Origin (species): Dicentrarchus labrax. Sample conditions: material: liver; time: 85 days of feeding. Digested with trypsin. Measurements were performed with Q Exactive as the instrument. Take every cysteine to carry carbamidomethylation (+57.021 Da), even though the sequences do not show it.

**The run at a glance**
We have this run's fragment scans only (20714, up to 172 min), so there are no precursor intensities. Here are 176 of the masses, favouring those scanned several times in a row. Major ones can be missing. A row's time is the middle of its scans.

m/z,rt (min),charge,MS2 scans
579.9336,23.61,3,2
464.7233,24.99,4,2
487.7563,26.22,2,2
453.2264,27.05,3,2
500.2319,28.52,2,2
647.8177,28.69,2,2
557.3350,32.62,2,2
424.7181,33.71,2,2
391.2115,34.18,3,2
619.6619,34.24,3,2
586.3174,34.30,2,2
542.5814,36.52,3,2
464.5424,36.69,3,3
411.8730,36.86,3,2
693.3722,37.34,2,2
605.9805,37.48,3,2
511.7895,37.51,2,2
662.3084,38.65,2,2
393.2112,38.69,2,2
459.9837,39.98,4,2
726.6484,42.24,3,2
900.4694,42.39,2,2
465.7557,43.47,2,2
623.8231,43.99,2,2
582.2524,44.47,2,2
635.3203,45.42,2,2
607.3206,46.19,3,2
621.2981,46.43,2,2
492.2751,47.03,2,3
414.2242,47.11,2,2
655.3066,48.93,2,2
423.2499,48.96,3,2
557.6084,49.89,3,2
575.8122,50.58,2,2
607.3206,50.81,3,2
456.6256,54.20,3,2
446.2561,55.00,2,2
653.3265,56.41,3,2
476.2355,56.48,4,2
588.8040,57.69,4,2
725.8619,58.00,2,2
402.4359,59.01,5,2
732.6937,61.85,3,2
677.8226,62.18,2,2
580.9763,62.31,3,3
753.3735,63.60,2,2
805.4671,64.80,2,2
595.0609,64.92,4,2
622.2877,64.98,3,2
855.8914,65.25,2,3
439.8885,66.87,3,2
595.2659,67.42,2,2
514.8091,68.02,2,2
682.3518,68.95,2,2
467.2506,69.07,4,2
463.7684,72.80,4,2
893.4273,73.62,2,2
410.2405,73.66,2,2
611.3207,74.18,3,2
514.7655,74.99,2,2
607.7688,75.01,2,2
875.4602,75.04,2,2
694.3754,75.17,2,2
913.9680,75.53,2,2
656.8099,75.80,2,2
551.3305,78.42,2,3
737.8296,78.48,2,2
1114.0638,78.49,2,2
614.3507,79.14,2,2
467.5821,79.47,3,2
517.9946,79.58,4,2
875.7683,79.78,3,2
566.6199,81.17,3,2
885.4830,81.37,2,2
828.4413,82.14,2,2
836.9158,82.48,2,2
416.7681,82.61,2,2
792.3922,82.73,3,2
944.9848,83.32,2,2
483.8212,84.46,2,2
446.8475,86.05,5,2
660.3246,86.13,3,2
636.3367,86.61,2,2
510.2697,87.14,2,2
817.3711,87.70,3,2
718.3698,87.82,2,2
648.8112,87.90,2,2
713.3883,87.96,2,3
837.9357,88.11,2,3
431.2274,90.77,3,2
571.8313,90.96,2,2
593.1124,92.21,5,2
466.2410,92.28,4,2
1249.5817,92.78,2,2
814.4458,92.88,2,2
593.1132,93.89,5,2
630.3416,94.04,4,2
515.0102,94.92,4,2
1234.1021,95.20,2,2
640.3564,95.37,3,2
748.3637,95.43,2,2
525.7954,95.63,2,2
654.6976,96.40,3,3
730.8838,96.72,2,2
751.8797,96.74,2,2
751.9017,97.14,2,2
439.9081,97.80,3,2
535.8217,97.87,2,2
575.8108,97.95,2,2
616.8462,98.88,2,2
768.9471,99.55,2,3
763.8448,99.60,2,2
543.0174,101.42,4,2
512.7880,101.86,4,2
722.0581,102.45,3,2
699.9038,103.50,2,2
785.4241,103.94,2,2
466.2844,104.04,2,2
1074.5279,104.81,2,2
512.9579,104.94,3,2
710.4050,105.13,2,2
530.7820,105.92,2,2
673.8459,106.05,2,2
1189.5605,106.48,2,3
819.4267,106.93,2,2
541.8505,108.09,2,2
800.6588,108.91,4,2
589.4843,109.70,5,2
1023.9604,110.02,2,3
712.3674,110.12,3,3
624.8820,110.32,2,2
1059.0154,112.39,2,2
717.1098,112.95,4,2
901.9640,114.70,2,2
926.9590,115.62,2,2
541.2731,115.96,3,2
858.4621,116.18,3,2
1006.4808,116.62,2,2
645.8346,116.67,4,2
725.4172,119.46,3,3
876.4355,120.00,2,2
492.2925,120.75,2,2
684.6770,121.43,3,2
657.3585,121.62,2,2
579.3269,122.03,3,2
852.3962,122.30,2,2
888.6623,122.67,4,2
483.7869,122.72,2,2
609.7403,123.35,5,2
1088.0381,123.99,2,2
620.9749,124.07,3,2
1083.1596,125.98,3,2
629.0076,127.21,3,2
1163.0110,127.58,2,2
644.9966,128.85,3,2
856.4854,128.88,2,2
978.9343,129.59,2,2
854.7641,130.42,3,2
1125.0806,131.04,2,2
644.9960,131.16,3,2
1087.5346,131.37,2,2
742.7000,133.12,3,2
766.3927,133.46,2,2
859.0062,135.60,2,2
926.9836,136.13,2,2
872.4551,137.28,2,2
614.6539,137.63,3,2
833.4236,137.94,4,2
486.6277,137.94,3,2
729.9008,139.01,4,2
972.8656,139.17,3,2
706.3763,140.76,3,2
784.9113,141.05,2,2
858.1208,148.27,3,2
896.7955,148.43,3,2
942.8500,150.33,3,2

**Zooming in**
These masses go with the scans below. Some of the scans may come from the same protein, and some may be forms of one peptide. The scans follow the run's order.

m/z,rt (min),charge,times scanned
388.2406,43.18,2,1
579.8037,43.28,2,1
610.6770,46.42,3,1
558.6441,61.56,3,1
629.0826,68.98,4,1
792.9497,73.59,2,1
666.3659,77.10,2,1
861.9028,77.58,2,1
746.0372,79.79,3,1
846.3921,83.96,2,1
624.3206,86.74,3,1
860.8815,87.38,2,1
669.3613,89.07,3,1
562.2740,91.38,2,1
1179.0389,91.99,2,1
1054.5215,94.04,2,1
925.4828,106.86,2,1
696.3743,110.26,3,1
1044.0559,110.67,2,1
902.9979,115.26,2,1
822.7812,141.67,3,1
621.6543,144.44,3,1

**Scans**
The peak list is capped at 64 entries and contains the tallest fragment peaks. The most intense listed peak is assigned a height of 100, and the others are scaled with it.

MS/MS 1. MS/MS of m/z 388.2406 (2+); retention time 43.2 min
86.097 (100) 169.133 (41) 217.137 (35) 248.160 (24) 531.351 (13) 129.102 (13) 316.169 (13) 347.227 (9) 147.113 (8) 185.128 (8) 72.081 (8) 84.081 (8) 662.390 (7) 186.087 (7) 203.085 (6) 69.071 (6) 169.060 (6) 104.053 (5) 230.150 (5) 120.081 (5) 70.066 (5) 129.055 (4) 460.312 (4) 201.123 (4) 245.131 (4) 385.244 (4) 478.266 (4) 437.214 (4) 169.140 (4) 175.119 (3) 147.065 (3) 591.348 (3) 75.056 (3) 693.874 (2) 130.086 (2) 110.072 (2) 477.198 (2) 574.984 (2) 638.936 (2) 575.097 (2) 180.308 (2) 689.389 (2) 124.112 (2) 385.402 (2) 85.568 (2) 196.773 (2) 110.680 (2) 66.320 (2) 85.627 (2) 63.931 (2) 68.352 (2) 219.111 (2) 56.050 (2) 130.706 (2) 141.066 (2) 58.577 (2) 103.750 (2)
Fragment annotation: 147.113 y1; 248.160 y2; 347.227 y3; 460.312 y4; 531.351 y5; 662.390 y6; 245.131 b2; 316.169 b3; 129.102 y1-H2O; 130.086 y1-NH3; 230.150 y2-H2O; 217.137 a2; 185.128 internal AL; 201.123 internal VT; 203.085 internal MA; 385.244 internal ALVT; 72.081 Imm-V; 84.081 Imm-K-NH3; 86.097 Imm-L/I; 104.053 Imm-M
ID: IMALVTK, probability 98%
Source protein: ST13 Hsp70 interacting protein (st13, A0A8C4EGS5)

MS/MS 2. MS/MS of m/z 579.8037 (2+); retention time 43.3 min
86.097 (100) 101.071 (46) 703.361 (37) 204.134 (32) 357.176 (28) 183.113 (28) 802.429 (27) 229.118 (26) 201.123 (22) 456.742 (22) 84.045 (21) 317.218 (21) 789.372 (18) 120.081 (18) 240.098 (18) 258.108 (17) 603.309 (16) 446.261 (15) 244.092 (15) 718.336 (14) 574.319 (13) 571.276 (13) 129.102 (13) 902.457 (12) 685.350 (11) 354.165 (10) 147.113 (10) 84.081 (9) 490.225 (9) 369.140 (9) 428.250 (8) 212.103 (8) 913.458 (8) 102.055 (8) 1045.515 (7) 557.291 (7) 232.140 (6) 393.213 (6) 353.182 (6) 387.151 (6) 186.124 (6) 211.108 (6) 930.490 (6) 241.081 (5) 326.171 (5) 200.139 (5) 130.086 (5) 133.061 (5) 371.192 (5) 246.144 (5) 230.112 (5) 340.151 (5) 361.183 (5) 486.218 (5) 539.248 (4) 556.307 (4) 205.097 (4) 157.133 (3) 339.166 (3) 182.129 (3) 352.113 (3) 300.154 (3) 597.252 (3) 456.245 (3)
Fragment annotation: 147.113 y1; 204.134 y2; 317.218 y3; 446.261 y4; 574.319 y5; 802.429 y7; 357.176 b3; 129.102 y1-H2O; 130.086 y1-NH3; 186.124 y2-H2O; 428.250 y4-H2O; 556.307 y5-H2O; 557.291 y5-NH3; 339.166 b3-H2O; 340.151 b3-NH3; 102.055 a1; 300.154 internal EIG; 456.245 internal LNLD; 486.218 internal LDQE; 84.045 Imm-E-H2O; 84.081 Imm-K-NH3; 86.097 Imm-L/I; 101.071 Imm-Q
ID: ELNLDQEIGK, probability 75%
Further peaks fit a co-eluting peptide: QEIADIEEGR/2 at m/z 580.28, with 232.140 y2; 258.108 b2; 361.183 y3; 371.192 b3; 490.225 y4; 603.309 y5; 718.336 y6; 789.372 y7; 902.457 y8

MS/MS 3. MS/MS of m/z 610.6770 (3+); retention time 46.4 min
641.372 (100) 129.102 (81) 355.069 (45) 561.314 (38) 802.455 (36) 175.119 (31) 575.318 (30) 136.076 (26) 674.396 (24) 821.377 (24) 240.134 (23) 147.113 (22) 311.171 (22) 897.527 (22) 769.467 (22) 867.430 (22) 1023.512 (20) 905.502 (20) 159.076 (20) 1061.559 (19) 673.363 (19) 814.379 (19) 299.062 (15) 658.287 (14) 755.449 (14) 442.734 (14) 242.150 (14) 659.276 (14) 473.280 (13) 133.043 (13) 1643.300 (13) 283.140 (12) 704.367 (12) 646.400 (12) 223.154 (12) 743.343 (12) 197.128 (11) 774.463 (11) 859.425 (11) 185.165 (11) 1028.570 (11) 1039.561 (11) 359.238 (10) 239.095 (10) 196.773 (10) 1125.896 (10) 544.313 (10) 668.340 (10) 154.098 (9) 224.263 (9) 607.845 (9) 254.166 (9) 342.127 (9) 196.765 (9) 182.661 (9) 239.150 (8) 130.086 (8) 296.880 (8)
Fragment annotation: 175.119 y1; 359.238 y3; 544.313 y5; 641.372 y6; 769.467 y7; 897.527 y8; 1028.570 y9; 561.314 b5; 674.396 b6; 802.455 b7; 1061.559 b9; 646.400 a6; 774.463 a7; 283.140 internal PNA
ID: RASVFIQMQKPNAAIR, probability 99%
Source protein: ST13 Hsp70 interacting protein (st13, A0A8C4EGS5)

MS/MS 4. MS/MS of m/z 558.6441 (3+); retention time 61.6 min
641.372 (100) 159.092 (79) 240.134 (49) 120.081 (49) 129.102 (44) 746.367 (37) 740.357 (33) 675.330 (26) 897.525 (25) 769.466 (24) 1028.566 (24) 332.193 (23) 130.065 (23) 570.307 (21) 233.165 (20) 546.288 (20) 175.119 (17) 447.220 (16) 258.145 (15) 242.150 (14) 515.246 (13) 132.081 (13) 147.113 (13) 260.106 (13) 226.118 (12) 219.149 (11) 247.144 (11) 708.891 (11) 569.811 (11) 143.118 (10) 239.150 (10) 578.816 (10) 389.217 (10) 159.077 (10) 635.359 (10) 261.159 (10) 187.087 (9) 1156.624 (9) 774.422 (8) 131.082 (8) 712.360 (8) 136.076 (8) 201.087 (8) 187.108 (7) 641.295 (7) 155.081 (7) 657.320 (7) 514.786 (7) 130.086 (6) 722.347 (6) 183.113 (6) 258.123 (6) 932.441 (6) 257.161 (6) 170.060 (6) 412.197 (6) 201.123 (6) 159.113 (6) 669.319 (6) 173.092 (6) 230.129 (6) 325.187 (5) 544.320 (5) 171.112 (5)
Relative to scan 3, the neutral mass is about 156.10 Da lighter. The peaks in common include that scan's y1, y5, y6, y7, y8 and y9.
Fragment annotation: 175.119 y1; 544.320 y5; 641.372 y6; 769.466 y7; 897.525 y8; 1028.566 y9; 514.786 y9²⁺; 1156.624 y10; 578.816 y10²⁺; 635.359 y11²⁺; 708.891 y12²⁺; 159.077 b2; 258.145 b3; 570.307 y10-NH3²⁺; 240.134 b3-H2O; 131.082 a2; 389.217 internal FIQ; 120.081 Imm-F
ID: ASVFIQMQKPNAAIR, probability 99%
Source protein: ST13 Hsp70 interacting protein (st13, A0A8C4EGS5)

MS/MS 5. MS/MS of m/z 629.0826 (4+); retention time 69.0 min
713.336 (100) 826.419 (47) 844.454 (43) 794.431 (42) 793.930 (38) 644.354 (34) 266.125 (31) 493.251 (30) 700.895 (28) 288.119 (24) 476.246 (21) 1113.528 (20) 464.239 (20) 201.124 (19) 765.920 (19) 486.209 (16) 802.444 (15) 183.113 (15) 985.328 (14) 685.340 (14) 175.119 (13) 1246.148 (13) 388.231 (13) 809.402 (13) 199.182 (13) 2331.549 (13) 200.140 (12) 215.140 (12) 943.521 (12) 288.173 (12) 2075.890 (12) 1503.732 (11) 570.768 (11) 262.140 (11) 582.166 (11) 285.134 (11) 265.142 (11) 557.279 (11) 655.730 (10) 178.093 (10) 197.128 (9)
Fragment annotation: 476.246 y5; 943.521 y10; 644.354 y13²⁺; 700.895 y14²⁺; 793.930 y16²⁺; 844.454 y17²⁺; 266.125 b2; 493.251 b5; 713.336 b7; 826.419 b8; 464.239 b9²⁺; 1113.528 b11; 809.402 b8-NH3; 685.340 a7; 183.113 internal LS-H2O; 197.128 internal PV; 201.124 internal LS; 215.140 internal IT; 288.119 internal TGE; 794.431 y16²⁺ 13C
ID: HQLGGYGITGELSTRPVASLSGGQK, probability 90%
Source protein: ATP-binding cassette sub-family F member 3 (A0A8C4FCG0)

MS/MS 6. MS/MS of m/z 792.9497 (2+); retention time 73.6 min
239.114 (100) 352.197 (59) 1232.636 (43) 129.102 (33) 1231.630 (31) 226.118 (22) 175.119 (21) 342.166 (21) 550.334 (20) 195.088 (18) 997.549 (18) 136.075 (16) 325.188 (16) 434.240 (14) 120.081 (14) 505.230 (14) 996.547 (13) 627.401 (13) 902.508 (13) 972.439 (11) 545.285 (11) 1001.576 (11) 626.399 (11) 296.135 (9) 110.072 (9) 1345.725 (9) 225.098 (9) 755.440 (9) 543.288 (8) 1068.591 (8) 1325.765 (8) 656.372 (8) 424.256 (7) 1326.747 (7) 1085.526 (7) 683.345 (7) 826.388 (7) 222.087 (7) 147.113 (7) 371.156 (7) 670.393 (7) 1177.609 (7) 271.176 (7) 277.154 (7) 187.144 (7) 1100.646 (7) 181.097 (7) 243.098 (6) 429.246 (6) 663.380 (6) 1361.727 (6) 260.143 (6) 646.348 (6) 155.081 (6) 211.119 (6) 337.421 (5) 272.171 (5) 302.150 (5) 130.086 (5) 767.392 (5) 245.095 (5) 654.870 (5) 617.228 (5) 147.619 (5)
Fragment annotation: 147.113 y1; 429.246 y5; 543.288 y7; 656.372 y8; 755.440 y9; 902.508 y10; 1001.576 y11; 1100.646 y12; 1325.765 y14; 663.380 y14²⁺; 260.143 b2; 129.102 y1-H2O; 130.086 y1-NH3; 654.870 y14-NH3²⁺; 120.081 Imm-F
ID: MKPQVVFVLGGPGAGK, probability 90%
Source protein: UMP-CMP kinase (CMPK1, A0A8P4K2R7)

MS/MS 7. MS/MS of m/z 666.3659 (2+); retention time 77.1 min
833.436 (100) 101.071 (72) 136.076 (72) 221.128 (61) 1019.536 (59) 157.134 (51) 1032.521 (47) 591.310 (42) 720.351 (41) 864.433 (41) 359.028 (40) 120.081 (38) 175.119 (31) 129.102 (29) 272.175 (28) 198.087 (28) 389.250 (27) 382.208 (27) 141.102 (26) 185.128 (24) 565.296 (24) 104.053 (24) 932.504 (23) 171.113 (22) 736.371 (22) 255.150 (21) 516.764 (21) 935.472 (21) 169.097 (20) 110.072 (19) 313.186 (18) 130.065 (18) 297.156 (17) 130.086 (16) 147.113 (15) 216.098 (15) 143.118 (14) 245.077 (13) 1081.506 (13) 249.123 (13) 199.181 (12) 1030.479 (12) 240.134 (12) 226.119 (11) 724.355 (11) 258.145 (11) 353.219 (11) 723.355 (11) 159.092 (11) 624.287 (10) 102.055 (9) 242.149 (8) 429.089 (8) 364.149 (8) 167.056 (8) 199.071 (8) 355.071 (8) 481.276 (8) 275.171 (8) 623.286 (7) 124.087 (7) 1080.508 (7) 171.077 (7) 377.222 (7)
Fragment annotation: 175.119 y1; 389.250 y3; 591.310 y5; 720.351 y6; 833.436 y7; 932.504 y8; 1019.536 y9; 185.128 b2; 313.186 b3; 565.296 y10-H2O²⁺; 382.208 b4-H2O; 481.276 b5-H2O; 157.134 a2; 101.071 Imm-Q; 102.055 Imm-E
ID: ALQSVLESDTLR, probability 90%
Source protein: ATP-binding cassette sub-family F member 3 (A0A8C4FCG0)

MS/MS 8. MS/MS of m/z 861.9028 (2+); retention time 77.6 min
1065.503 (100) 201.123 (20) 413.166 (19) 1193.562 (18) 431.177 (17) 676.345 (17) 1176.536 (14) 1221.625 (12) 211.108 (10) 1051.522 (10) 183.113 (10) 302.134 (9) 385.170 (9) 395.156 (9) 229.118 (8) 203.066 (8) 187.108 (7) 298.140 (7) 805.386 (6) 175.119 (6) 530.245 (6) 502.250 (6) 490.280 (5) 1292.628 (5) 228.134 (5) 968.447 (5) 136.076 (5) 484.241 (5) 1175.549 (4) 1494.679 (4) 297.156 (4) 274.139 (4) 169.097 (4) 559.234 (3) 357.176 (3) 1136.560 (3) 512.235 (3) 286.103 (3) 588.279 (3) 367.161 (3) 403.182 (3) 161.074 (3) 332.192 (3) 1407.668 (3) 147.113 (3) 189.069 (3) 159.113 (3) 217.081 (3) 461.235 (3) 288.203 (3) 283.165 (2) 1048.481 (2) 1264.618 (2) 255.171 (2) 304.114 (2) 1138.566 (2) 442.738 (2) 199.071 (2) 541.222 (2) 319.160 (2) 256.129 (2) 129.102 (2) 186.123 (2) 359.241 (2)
Fragment annotation: 175.119 y1; 288.203 y2; 359.241 y3; 490.280 y4; 676.345 y6; 805.386 y7; 968.447 y8; 1065.503 y9; 1193.562 y10; 1292.628 y11; 1407.668 y12; 1494.679 y13; 229.118 b2; 431.177 b4; 530.245 b5; 1048.481 y9-NH3; 1175.549 y10-H2O; 1176.536 y10-NH3; 588.279 y10-H2O²⁺; 211.108 b2-H2O; 298.140 b3-H2O; 413.166 b4-H2O; 512.235 b5-H2O; 201.123 a2; 203.066 internal SD; 228.134 internal VQ; 302.134 internal VSD; 136.076 Imm-Y
ID: EVSDVQPYEGEMALR, probability 99%
Source protein: F-actin-capping protein subunit alpha (capza1b, A0A8C4H183)
Further peaks fit a co-eluting peptide: VSESVGIYEVTHQFK/2 at m/z 861.94, with 147.113 y1; 187.108 b2; 403.182 b4; 502.250 b5; 1051.522 y8; 1221.625 y10

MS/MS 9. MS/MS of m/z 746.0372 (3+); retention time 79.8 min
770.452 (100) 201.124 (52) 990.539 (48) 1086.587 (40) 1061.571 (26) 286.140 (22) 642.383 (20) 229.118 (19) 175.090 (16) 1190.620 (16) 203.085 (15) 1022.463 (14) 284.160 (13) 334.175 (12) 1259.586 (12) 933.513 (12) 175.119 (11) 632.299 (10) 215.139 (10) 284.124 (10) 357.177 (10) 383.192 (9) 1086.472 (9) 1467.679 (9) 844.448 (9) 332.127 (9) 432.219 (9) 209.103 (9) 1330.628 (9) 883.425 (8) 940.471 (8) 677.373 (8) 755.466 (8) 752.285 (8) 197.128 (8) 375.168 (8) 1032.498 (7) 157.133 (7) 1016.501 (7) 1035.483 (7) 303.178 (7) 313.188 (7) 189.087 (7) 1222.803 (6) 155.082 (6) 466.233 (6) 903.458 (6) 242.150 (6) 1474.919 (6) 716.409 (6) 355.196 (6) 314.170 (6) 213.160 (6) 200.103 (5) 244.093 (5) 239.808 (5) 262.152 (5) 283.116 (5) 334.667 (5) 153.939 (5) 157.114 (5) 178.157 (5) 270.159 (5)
Fragment annotation: 175.119 y1; 303.178 y2; 432.219 y3; 632.299 y5; 844.448 y7; 1016.501 y9; 1259.586 y11; 1330.628 y12; 1467.679 y13; 883.425 y16²⁺; 229.118 b2; 286.140 b3; 357.177 b4; 201.124 a2; 242.150 internal LGA; 313.188 internal IAQ
ID: DLGAIAQVHAENGDIVAEEQR via the M+1 peak, probability 98%
Source protein: Dihydropyrimidinase like 2b (dpysl2b, A0A8C4ERD1)

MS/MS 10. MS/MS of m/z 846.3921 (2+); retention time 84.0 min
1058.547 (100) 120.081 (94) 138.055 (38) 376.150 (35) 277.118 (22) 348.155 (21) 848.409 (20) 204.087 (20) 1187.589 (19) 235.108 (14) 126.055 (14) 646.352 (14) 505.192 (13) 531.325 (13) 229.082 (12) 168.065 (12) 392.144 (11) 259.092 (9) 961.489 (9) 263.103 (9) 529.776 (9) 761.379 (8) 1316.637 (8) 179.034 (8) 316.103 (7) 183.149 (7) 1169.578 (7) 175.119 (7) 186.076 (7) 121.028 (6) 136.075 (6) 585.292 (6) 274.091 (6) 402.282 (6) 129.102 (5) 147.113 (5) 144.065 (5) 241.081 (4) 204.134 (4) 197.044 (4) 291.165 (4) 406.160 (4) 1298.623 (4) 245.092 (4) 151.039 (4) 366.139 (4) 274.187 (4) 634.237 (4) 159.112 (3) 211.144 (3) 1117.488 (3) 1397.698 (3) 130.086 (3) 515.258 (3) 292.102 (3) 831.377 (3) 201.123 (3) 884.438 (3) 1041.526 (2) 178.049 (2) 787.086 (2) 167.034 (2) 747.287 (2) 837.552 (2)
Fragment annotation: 175.119 y1; 274.187 y2; 402.282 y3; 531.325 y4; 646.352 y5; 761.379 y6; 848.409 y7; 961.489 y8; 1058.547 y9; 529.776 y9²⁺; 1187.589 y10; 1316.637 y11; 229.082 b2; 376.150 b3; 505.192 b4; 634.237 b5; 831.377 y7-NH3; 1041.526 y9-NH3; 1169.578 y10-H2O; 585.292 y10-H2O²⁺; 1298.623 y11-H2O; 348.155 a3; 183.149 internal PL-CO; 201.123 internal LS; 211.144 internal PL; 235.108 internal DF-CO; 241.081 internal EE-H2O; 259.092 internal EE; 263.103 internal DF; 277.118 internal FE; 392.144 internal DFE; 406.160 internal FEE; 120.081 Imm-F
ID: (+42.01)-ADFEEPLSDDEKVR, probability 99%
Source protein: F-actin-capping protein subunit alpha (capza1b, A0A8C4H183)

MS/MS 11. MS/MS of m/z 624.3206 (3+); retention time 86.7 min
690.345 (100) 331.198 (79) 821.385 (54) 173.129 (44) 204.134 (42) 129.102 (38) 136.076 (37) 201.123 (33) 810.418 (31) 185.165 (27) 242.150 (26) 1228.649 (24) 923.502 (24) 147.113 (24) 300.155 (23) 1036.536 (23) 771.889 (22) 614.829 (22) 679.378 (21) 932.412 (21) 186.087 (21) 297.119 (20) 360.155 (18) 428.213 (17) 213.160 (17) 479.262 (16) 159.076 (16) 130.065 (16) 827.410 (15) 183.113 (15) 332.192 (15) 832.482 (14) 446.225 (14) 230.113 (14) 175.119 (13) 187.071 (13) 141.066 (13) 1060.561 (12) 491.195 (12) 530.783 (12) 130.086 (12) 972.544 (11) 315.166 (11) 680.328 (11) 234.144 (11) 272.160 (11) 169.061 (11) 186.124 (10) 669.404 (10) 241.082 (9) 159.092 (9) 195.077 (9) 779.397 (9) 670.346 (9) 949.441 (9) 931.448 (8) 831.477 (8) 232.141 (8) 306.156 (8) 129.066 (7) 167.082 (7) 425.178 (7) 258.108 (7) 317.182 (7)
Fragment annotation: 147.113 y1; 204.134 y2; 332.192 y3; 479.262 y4; 679.378 y6; 810.418 y7; 923.502 y8; 1060.561 y9; 530.783 y9²⁺; 1228.649 y11; 614.829 y11²⁺; 771.889 y14²⁺; 201.123 b2; 129.102 y1-H2O; 130.086 y1-NH3; 186.124 y2-H2O; 315.166 y3-NH3; 670.346 y12-H2O²⁺; 827.410 y15-NH3²⁺; 183.113 b2-H2O; 173.129 a2; 306.156 internal PAH
ID: VTQGQEPAHLMSLFQGK, probability 99%
Source protein: Macrophage-capping protein (A0A8C4ELK4)

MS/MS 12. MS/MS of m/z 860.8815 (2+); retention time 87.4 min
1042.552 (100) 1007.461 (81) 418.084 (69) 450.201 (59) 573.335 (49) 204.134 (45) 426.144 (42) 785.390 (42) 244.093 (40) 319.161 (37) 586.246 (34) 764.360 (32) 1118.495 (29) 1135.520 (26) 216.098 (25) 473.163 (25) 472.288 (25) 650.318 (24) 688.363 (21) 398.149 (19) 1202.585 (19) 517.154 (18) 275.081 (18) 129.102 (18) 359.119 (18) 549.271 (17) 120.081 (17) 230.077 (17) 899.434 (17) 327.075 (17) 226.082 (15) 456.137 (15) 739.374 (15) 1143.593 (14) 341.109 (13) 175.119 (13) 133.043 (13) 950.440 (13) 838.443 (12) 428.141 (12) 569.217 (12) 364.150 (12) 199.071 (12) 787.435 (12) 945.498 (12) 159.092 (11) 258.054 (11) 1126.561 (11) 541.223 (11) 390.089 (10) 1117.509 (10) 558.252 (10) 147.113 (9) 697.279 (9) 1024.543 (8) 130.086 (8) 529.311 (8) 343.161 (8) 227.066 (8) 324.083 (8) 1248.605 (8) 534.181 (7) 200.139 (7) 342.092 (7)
Fragment annotation: 147.113 y1; 204.134 y2; 319.161 y3; 450.201 y4; 549.271 y5; 650.318 y6; 764.360 y7; 950.440 y8; 1007.461 y9; 1135.520 y10; 1248.605 y11; 244.093 b2; 359.119 b3; 473.163 b4; 586.246 b5; 129.102 y1-H2O; 130.086 y1-NH3; 1117.509 y10-H2O; 1118.495 y10-NH3; 226.082 b2-H2O; 227.066 b2-NH3; 341.109 b3-H2O; 342.092 b3-NH3; 456.137 b4-NH3; 569.217 b5-NH3; 697.279 b6-NH3; 216.098 a2; 558.252 a5; 230.077 internal DN; 343.161 internal DNL; 159.092 Imm-W
ID: NEDNLQGWNTVMDGK, probability 99%
Source protein: UMP-CMP kinase (CMPK1, A0A8P4K2R7)

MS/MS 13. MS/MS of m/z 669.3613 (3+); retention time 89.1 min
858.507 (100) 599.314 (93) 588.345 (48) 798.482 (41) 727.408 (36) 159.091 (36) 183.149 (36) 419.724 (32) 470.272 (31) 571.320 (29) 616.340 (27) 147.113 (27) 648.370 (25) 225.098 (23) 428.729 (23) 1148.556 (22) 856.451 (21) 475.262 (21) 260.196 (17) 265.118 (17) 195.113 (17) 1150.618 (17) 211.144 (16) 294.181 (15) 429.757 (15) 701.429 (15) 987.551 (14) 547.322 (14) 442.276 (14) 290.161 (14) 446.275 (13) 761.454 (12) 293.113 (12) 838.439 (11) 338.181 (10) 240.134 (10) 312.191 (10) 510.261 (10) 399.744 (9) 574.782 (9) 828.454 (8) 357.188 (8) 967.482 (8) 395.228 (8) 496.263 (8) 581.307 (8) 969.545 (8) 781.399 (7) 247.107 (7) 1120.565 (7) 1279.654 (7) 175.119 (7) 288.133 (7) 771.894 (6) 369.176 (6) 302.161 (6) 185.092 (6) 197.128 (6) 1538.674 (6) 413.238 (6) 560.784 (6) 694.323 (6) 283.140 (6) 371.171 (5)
Fragment annotation: 147.113 y1; 260.196 y2; 446.275 y3; 547.322 y4; 648.370 y5; 761.454 y6; 858.507 y7; 429.757 y7²⁺; 987.551 y8; 1150.618 y9; 1279.654 y10; 357.188 b3; 470.272 b4; 599.314 b5; 727.408 b6; 856.451 b7; 428.729 b7²⁺; 510.261 b8²⁺; 1148.556 b9; 574.782 b9²⁺; 969.545 y8-H2O; 581.307 b5-H2O; 838.439 b7-H2O; 419.724 b7-H2O²⁺; 771.894 b13-H2O²⁺; 442.276 a4; 571.320 a5; 828.454 a7; 1120.565 a9; 183.149 internal PL-CO; 211.144 internal PL; 265.118 internal EY-CO; 288.133 internal TW; 293.113 internal EY; 294.181 internal PLT-H2O; 312.191 internal PLT; 413.238 internal PLTT; 159.091 Imm-W
ID: REALEKEYEPLTTWLK, probability 99%
Source protein: Endoplasmin (A0A8C4HS86)

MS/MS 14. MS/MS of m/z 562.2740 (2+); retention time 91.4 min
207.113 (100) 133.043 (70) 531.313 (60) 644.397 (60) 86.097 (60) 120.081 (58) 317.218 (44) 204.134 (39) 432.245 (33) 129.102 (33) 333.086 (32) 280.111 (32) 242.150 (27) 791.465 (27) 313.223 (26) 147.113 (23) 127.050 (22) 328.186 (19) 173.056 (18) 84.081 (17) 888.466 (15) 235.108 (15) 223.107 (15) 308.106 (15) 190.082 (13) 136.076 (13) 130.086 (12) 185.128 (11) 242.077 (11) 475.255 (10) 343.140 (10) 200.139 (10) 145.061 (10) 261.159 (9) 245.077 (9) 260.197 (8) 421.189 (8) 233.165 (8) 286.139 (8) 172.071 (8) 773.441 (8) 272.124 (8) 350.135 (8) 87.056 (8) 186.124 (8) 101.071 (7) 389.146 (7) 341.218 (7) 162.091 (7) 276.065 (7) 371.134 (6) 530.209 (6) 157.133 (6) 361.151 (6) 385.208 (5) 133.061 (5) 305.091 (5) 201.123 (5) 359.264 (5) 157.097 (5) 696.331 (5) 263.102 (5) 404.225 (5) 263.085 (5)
Fragment annotation: 147.113 y1; 204.134 y2; 317.218 y3; 432.245 y4; 531.313 y5; 644.397 y6; 791.465 y7; 173.056 b2; 333.086 b3; 129.102 y1-H2O; 130.086 y1-NH3; 186.124 y2-H2O; 145.061 a2; 305.091 a3; 233.165 internal FI-CO; 261.159 internal FI; 276.065 internal DC; 280.111 internal CF-CO; 286.139 internal DLG; 308.106 internal CF; 328.186 internal IVD; 385.208 internal VDLG; 421.189 internal CFI; 475.255 internal FIVD; 84.081 Imm-K-NH3; 86.097 Imm-L/I; 120.081 Imm-F; 133.043 Imm-C(cam)
ID: GDCFIVDLGK, probability 99%
Source protein: Macrophage-capping protein (A0A8C4ELK4)
Further peaks fit a co-eluting peptide: SFDELGDVIK/2 at m/z 561.79, with 235.108 b2; 260.197 y2; 350.135 b3; 359.264 y3; 773.441 y7; 888.466 y8

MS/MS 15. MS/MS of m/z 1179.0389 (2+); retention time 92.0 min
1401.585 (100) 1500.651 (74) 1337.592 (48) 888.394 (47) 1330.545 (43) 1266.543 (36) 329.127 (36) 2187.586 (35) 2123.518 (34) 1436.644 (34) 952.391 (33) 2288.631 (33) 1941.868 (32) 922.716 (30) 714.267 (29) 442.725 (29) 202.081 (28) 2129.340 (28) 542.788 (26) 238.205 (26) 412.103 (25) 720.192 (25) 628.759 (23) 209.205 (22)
Fragment annotation: 952.391 y8; 1330.545 y11; 1401.585 y12; 1500.651 y13; 1941.868 y17; 888.394 y8-CH4SO; 1266.543 y11-CH4SO; 1337.592 y12-CH4SO; 1436.644 y13-CH4SO; 329.127 internal PCA
ID: LTNSPCALVASQYGWSGNM(+15.99)ER, probability 90%
Source protein: Endoplasmin (A0A8C4HS86)

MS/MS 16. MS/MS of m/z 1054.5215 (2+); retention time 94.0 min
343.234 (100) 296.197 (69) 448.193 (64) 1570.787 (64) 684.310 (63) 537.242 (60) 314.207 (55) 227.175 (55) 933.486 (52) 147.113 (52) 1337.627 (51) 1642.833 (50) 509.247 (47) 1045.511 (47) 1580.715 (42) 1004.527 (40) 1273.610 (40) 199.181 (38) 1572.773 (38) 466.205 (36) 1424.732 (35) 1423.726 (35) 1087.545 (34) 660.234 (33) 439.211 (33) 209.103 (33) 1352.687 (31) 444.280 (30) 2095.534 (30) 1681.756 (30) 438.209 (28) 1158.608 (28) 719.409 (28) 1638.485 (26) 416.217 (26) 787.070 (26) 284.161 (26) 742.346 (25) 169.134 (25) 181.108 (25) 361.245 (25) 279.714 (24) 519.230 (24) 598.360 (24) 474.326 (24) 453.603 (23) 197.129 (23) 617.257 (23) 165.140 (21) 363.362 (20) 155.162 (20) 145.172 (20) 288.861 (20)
Fragment annotation: 147.113 y1; 361.245 y3; 474.326 y4; 933.486 y8; 1004.527 y9; 1337.627 y12; 1580.715 y14; 1681.756 y15; 227.175 b2; 314.207 b3; 343.234 y3-H2O; 296.197 b3-H2O; 199.181 a2; 1045.511 parent-H2O²⁺; 416.217 internal SLTN
ID: LLSLTNEDAM(+15.99)ASNEELTIK, probability 99%
Source protein: Endoplasmin (A0A8C4HS86)

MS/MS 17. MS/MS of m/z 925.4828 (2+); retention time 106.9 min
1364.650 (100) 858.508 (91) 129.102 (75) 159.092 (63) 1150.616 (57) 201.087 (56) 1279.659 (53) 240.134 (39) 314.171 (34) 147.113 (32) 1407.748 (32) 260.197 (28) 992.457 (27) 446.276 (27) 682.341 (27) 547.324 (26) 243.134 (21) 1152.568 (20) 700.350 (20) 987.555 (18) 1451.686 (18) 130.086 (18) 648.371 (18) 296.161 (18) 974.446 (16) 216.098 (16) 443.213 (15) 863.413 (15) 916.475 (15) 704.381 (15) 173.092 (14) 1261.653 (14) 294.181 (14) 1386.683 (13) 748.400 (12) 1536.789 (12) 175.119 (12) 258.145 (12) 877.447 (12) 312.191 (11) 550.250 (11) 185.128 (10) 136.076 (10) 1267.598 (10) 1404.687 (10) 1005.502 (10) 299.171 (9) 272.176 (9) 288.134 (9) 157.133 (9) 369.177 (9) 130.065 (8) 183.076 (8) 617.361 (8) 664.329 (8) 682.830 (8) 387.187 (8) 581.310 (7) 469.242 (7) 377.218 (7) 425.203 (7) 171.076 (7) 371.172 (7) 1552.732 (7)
Against scan 13, the neutral mass is about 156.11 Da lighter. Shared peaks include scan 13's y2, y3, y4, y5, y7, y8, y9 and y10. Moved by the same mass: that scan's b5 to 443.213 (b4 here), b7 to 700.350 (b6 here), b9 to 992.457 (b8 here).
Fragment annotation: 147.113 y1; 260.197 y2; 446.276 y3; 547.324 y4; 648.371 y5; 858.508 y7; 987.555 y8; 1150.616 y9; 1279.659 y10; 1407.748 y11; 704.381 y11²⁺; 1536.789 y12; 201.087 b2; 314.171 b3; 443.213 b4; 700.350 b6; 863.413 b7; 992.457 b8; 1404.687 b12; 129.102 y1-H2O; 130.086 y1-NH3; 1261.653 y10-H2O; 183.076 b2-H2O; 296.161 b3-H2O; 425.203 b4-H2O; 682.341 b6-H2O; 974.446 b8-H2O; 1386.683 b12-H2O; 173.092 a2; 916.475 parent-H2O²⁺; 240.134 internal EK-H2O; 243.134 internal LE; 258.145 internal EK; 288.134 internal TW; 294.181 internal PLT-H2O; 312.191 internal PLT; 369.177 internal EKE-H2O; 387.187 internal EKE; 550.250 internal EKEY; 136.076 Imm-Y; 159.092 Imm-W
ID: EALEKEYEPLTTWLK, probability 99%
Source protein: Endoplasmin (A0A8C4HS86)
Further peaks fit a co-eluting peptide: LANTSPDFQEMSLLER/2 at m/z 925.95, with 175.119 y1; 185.128 b2; 299.171 b3; 617.361 y5; 748.400 y6; 877.447 y7; 1005.502 y8; 1152.568 y9; 1267.598 y10; 1364.650 y11; 1451.686 y12; 1552.732 y13

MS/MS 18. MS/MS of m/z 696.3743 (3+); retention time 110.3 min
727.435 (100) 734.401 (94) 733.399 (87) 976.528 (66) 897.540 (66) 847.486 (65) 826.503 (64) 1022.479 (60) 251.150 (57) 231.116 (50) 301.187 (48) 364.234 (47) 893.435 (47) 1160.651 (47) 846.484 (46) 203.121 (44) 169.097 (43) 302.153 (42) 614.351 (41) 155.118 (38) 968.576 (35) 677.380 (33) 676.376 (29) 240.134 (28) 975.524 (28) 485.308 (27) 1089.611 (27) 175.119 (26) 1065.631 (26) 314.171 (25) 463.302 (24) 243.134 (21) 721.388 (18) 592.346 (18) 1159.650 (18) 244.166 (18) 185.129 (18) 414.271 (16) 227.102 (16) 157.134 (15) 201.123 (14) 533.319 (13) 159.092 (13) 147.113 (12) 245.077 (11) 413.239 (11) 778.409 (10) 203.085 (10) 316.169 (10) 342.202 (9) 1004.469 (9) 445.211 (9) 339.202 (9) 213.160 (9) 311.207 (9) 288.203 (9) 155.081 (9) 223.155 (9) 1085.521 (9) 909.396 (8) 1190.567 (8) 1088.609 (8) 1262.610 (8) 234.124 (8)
Fragment annotation: 147.113 y1; 244.166 y2; 301.187 y3; 414.271 y4; 485.308 y5; 614.351 y6; 727.435 y7; 826.503 y8; 897.540 y9; 968.576 y10; 1065.631 y11; 533.319 y11²⁺; 251.150 b2; 364.234 b3; 463.302 b4; 592.346 b5; 721.388 b6; 778.409 b7; 893.435 b8; 1022.479 b9; 1190.567 b11; 1004.469 b9-H2O; 223.155 a2; 155.081 internal GP; 157.134 internal AL-CO; 169.097 internal PA; 185.129 internal AL; 213.160 internal IV; 227.102 internal EP; 240.134 internal PAA; 243.134 internal IE; 245.077 internal DE; 314.171 internal IEA; 339.202 internal PAAV; 342.202 internal IVE; 413.239 internal AVIE
ID: LHIVEEGDEPAAVIEALGPK, probability 99%
Source protein: a variant or close relative of Macrophage-capping protein (A0A8C4ELK4)

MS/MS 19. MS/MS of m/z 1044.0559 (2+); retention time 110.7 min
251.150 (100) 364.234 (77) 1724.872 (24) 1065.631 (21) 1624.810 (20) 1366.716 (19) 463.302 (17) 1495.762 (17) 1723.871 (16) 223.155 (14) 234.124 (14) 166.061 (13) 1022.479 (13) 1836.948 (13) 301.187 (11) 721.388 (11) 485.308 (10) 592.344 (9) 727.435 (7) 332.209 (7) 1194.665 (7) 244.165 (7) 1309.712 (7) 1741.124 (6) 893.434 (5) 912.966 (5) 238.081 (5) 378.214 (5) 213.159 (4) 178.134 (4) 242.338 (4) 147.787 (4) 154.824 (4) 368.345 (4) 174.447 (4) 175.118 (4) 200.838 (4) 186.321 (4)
Same neutral mass as scan 18, at another charge and at about the same time. Shared peaks include that scan's b6, b8, b9, y2, y3, y5, y7 and y11.
Fragment annotation: 244.165 y2; 301.187 y3; 485.308 y5; 727.435 y7; 1065.631 y11; 1194.665 y12; 1366.716 y14; 1495.762 y15; 1624.810 y16; 1723.871 y17; 1836.948 y18; 251.150 b2; 364.234 b3; 463.302 b4; 592.344 b5; 721.388 b6; 893.434 b8; 1022.479 b9; 223.155 a2; 213.159 internal IV; 1724.872 y17 13C
ID: LHIVEEGDEPAAVIEALGPK, probability 99%
Source protein: a variant or close relative of Macrophage-capping protein (A0A8C4ELK4)

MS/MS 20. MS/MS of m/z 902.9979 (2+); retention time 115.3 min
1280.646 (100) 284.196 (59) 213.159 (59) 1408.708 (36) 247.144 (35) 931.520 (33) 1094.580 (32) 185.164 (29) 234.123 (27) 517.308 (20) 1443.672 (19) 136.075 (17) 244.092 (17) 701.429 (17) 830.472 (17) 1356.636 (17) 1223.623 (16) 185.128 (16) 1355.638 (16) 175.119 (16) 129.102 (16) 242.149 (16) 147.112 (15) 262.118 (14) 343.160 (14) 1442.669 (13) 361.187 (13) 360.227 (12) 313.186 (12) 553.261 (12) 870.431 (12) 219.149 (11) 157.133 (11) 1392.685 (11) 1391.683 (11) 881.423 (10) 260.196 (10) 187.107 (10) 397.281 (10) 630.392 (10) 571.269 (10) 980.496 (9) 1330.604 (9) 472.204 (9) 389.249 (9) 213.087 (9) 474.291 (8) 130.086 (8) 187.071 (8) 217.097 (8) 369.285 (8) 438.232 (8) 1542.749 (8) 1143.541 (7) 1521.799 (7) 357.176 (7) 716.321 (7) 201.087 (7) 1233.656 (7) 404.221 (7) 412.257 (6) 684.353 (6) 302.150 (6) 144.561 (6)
Fragment annotation: 175.119 y1; 389.249 y3; 517.308 y4; 630.392 y5; 701.429 y6; 830.472 y7; 931.520 y8; 1094.580 y9; 1223.623 y10; 1280.646 y11; 1408.708 y12; 1521.799 y13; 213.159 b2; 284.196 b3; 397.281 b4; 1391.683 y12-NH3; 185.164 a2; 369.285 a4; 157.133 internal LA-CO; 185.128 internal LA; 187.071 internal GE; 201.087 internal EA; 242.149 internal LQ; 313.186 internal ALQ; 136.075 Imm-Y; 1392.685 y12-NH3 13C
ID: VLALQGEYTEAIQTLR, probability 99%
Source protein: peptidylprolyl isomerase (A0A8C4E626)

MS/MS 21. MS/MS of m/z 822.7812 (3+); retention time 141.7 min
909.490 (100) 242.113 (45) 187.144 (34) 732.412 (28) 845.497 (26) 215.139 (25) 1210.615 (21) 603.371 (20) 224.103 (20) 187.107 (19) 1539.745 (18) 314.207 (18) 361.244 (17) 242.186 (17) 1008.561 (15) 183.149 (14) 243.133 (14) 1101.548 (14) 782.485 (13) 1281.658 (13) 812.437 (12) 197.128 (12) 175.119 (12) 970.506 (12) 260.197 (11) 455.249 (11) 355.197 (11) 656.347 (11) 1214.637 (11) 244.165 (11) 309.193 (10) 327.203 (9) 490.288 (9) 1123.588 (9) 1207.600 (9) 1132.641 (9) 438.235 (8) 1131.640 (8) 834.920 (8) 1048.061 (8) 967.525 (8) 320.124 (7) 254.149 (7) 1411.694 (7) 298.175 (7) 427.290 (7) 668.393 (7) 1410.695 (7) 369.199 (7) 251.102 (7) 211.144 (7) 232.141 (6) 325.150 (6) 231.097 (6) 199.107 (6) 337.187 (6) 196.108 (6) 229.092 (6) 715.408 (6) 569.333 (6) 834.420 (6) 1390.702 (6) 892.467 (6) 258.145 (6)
Fragment annotation: 260.197 y2; 361.244 y3; 490.288 y4; 603.371 y5; 732.412 y6; 845.497 y7; 1008.561 y8; 1123.588 y9; 1210.615 y10; 1281.658 y11; 1410.695 y12; 1539.745 y13; 834.420 y14²⁺; 242.186 y2-H2O; 242.113 b3-H2O; 355.197 b4-H2O; 569.333 b6-H2O; 668.393 b7-H2O; 314.207 internal TLV; 427.290 internal ITLV; 834.920 y14²⁺ 13C; 1411.694 y12 13C
ID: GTTITLVLKEEASDYLELETIK, probability 99%
Source protein: Endoplasmin (A0A8C4HS86)

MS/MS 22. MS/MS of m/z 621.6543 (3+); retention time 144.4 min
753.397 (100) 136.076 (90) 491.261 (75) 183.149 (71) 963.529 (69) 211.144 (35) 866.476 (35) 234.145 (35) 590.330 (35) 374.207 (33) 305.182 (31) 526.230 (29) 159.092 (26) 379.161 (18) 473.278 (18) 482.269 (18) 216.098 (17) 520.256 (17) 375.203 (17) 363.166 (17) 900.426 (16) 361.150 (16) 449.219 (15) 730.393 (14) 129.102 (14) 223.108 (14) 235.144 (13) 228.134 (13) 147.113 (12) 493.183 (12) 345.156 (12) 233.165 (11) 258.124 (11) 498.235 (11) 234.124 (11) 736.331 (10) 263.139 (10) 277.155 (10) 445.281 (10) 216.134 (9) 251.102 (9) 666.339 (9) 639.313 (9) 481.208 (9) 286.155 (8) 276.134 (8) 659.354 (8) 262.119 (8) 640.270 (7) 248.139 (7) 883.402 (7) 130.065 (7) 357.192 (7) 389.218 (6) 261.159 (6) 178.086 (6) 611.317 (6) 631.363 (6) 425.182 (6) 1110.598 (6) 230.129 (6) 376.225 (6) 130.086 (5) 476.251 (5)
Fragment annotation: 147.113 y1; 234.145 y2; 305.182 y3; 491.261 y4; 590.330 y5; 753.397 y6; 866.476 y7; 963.529 y8; 482.269 y8²⁺; 1110.598 y9; 251.102 b2; 379.161 b3; 526.230 b4; 639.313 b5; 900.426 b7; 129.102 y1-H2O; 130.086 y1-NH3; 216.134 y2-H2O; 361.150 b3-H2O; 736.331 b6-NH3; 883.402 b7-NH3; 223.108 a2; 498.235 a4; 611.317 a5; 183.149 internal PI-CO; 211.144 internal PI; 216.098 internal SQ; 228.134 internal IN; 230.129 internal WA-CO; 233.165 internal FI-CO; 234.124 internal NF-CO; 235.144 internal YV-CO; 248.139 internal QF-CO; 258.124 internal WA; 261.159 internal FI; 262.119 internal NF; 263.139 internal YV; 276.134 internal QF; 277.155 internal IY; 286.155 internal VW; 345.156 internal WAS; 357.192 internal VWA; 363.166 internal SQF; 374.207 internal PIY; 375.203 internal FIN; 376.225 internal IYV; 389.218 internal QFI; 449.219 internal YVW; 473.278 internal PIYV; 476.251 internal SQFI; 520.256 internal YVWA; 659.354 internal PIYVW; 730.393 internal PIYVWA; 136.076 Imm-Y; 159.092 Imm-W
ID: YSQFINFPIYVWASK, probability 99%
Source protein: Endoplasmin (A0A8C4HS86)

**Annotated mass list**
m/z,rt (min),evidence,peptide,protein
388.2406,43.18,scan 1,IMALVTK,st13
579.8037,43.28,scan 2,ELNLDQEIGK (uncertain),-
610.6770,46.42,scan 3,RASVFIQMQKPNAAIR,st13
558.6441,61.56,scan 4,ASVFIQMQKPNAAIR,st13
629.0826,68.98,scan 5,HQLGGYGITGELSTRPVASLSGGQK,ATP-binding cassette sub-family F member 3 (A0A8C4FCG0)
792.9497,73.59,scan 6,MKPQVVFVLGGPGAGK,CMPK1
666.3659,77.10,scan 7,ALQSVLESDTLR,ATP-binding cassette sub-family F member 3 (A0A8C4FCG0)
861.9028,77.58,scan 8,EVSDVQPYEGEMALR,capza1b
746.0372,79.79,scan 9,DLGAIAQVHAENGDIVAEEQR via the M+1 peak,dpysl2b
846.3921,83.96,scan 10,(+42.01)-ADFEEPLSDDEKVR,capza1b
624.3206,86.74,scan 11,VTQGQEPAHLMSLFQGK,Macrophage-capping protein (A0A8C4ELK4)
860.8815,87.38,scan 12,NEDNLQGWNTVMDGK,CMPK1
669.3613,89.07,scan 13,REALEKEYEPLTTWLK,Endoplasmin (A0A8C4HS86)
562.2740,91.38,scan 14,GDCFIVDLGK,Macrophage-capping protein (A0A8C4ELK4)
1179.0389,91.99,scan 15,LTNSPCALVASQYGWSGNM(+15.99)ER,Endoplasmin (A0A8C4HS86)
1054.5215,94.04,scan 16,LLSLTNEDAM(+15.99)ASNEELTIK,Endoplasmin (A0A8C4HS86)
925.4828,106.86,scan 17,EALEKEYEPLTTWLK,Endoplasmin (A0A8C4HS86)
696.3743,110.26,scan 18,LHIVEEGDEPAAVIEALGPK,a variant or close relative of Macrophage-capping protein (A0A8C4ELK4)
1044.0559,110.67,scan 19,LHIVEEGDEPAAVIEALGPK,a variant or close relative of Macrophage-capping protein (A0A8C4ELK4)
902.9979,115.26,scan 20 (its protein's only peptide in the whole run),VLALQGEYTEAIQTLR,peptidylprolyl isomerase (A0A8C4E626) (rests on one peptide)
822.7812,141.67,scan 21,GTTITLVLKEEASDYLELETIK,Endoplasmin (A0A8C4HS86)
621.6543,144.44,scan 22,YSQFINFPIYVWASK,Endoplasmin (A0A8C4HS86)

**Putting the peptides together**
- Scans 1, 3 and 4: 3 peptides of ST13 Hsp70 interacting protein (st13, A0A8C4EGS5). These scans cover residues 157-172 and 339-345 of its 356 residues.
- Scans 5 and 7: 2 peptides of ATP-binding cassette sub-family F member 3 (A0A8C4FCG0). These scans cover residues 252-263 and 595-619 of its 712 residues.
- Scans 6 and 12: 2 peptides of UMP-CMP kinase (CMPK1, A0A8P4K2R7). These scans cover residues 24-39 and 120-134 of its 219 residues.
- Scans 8 and 10: 2 peptides of F-actin-capping protein subunit alpha (capza1b, A0A8C4H183). These scans cover residues 2-15 and 104-118 of its 286 residues.
- Scans 11, 14, 18 and 19: 3 peptides of Macrophage-capping protein (A0A8C4ELK4) or of its close relatives.
- Scans 13, 15, 16, 17, 21 and 22: 6 peptides of Endoplasmin (A0A8C4HS86). These scans cover residues 117-135, 244-265, 271-285, 611-626 and 643-663 of its 801 residues.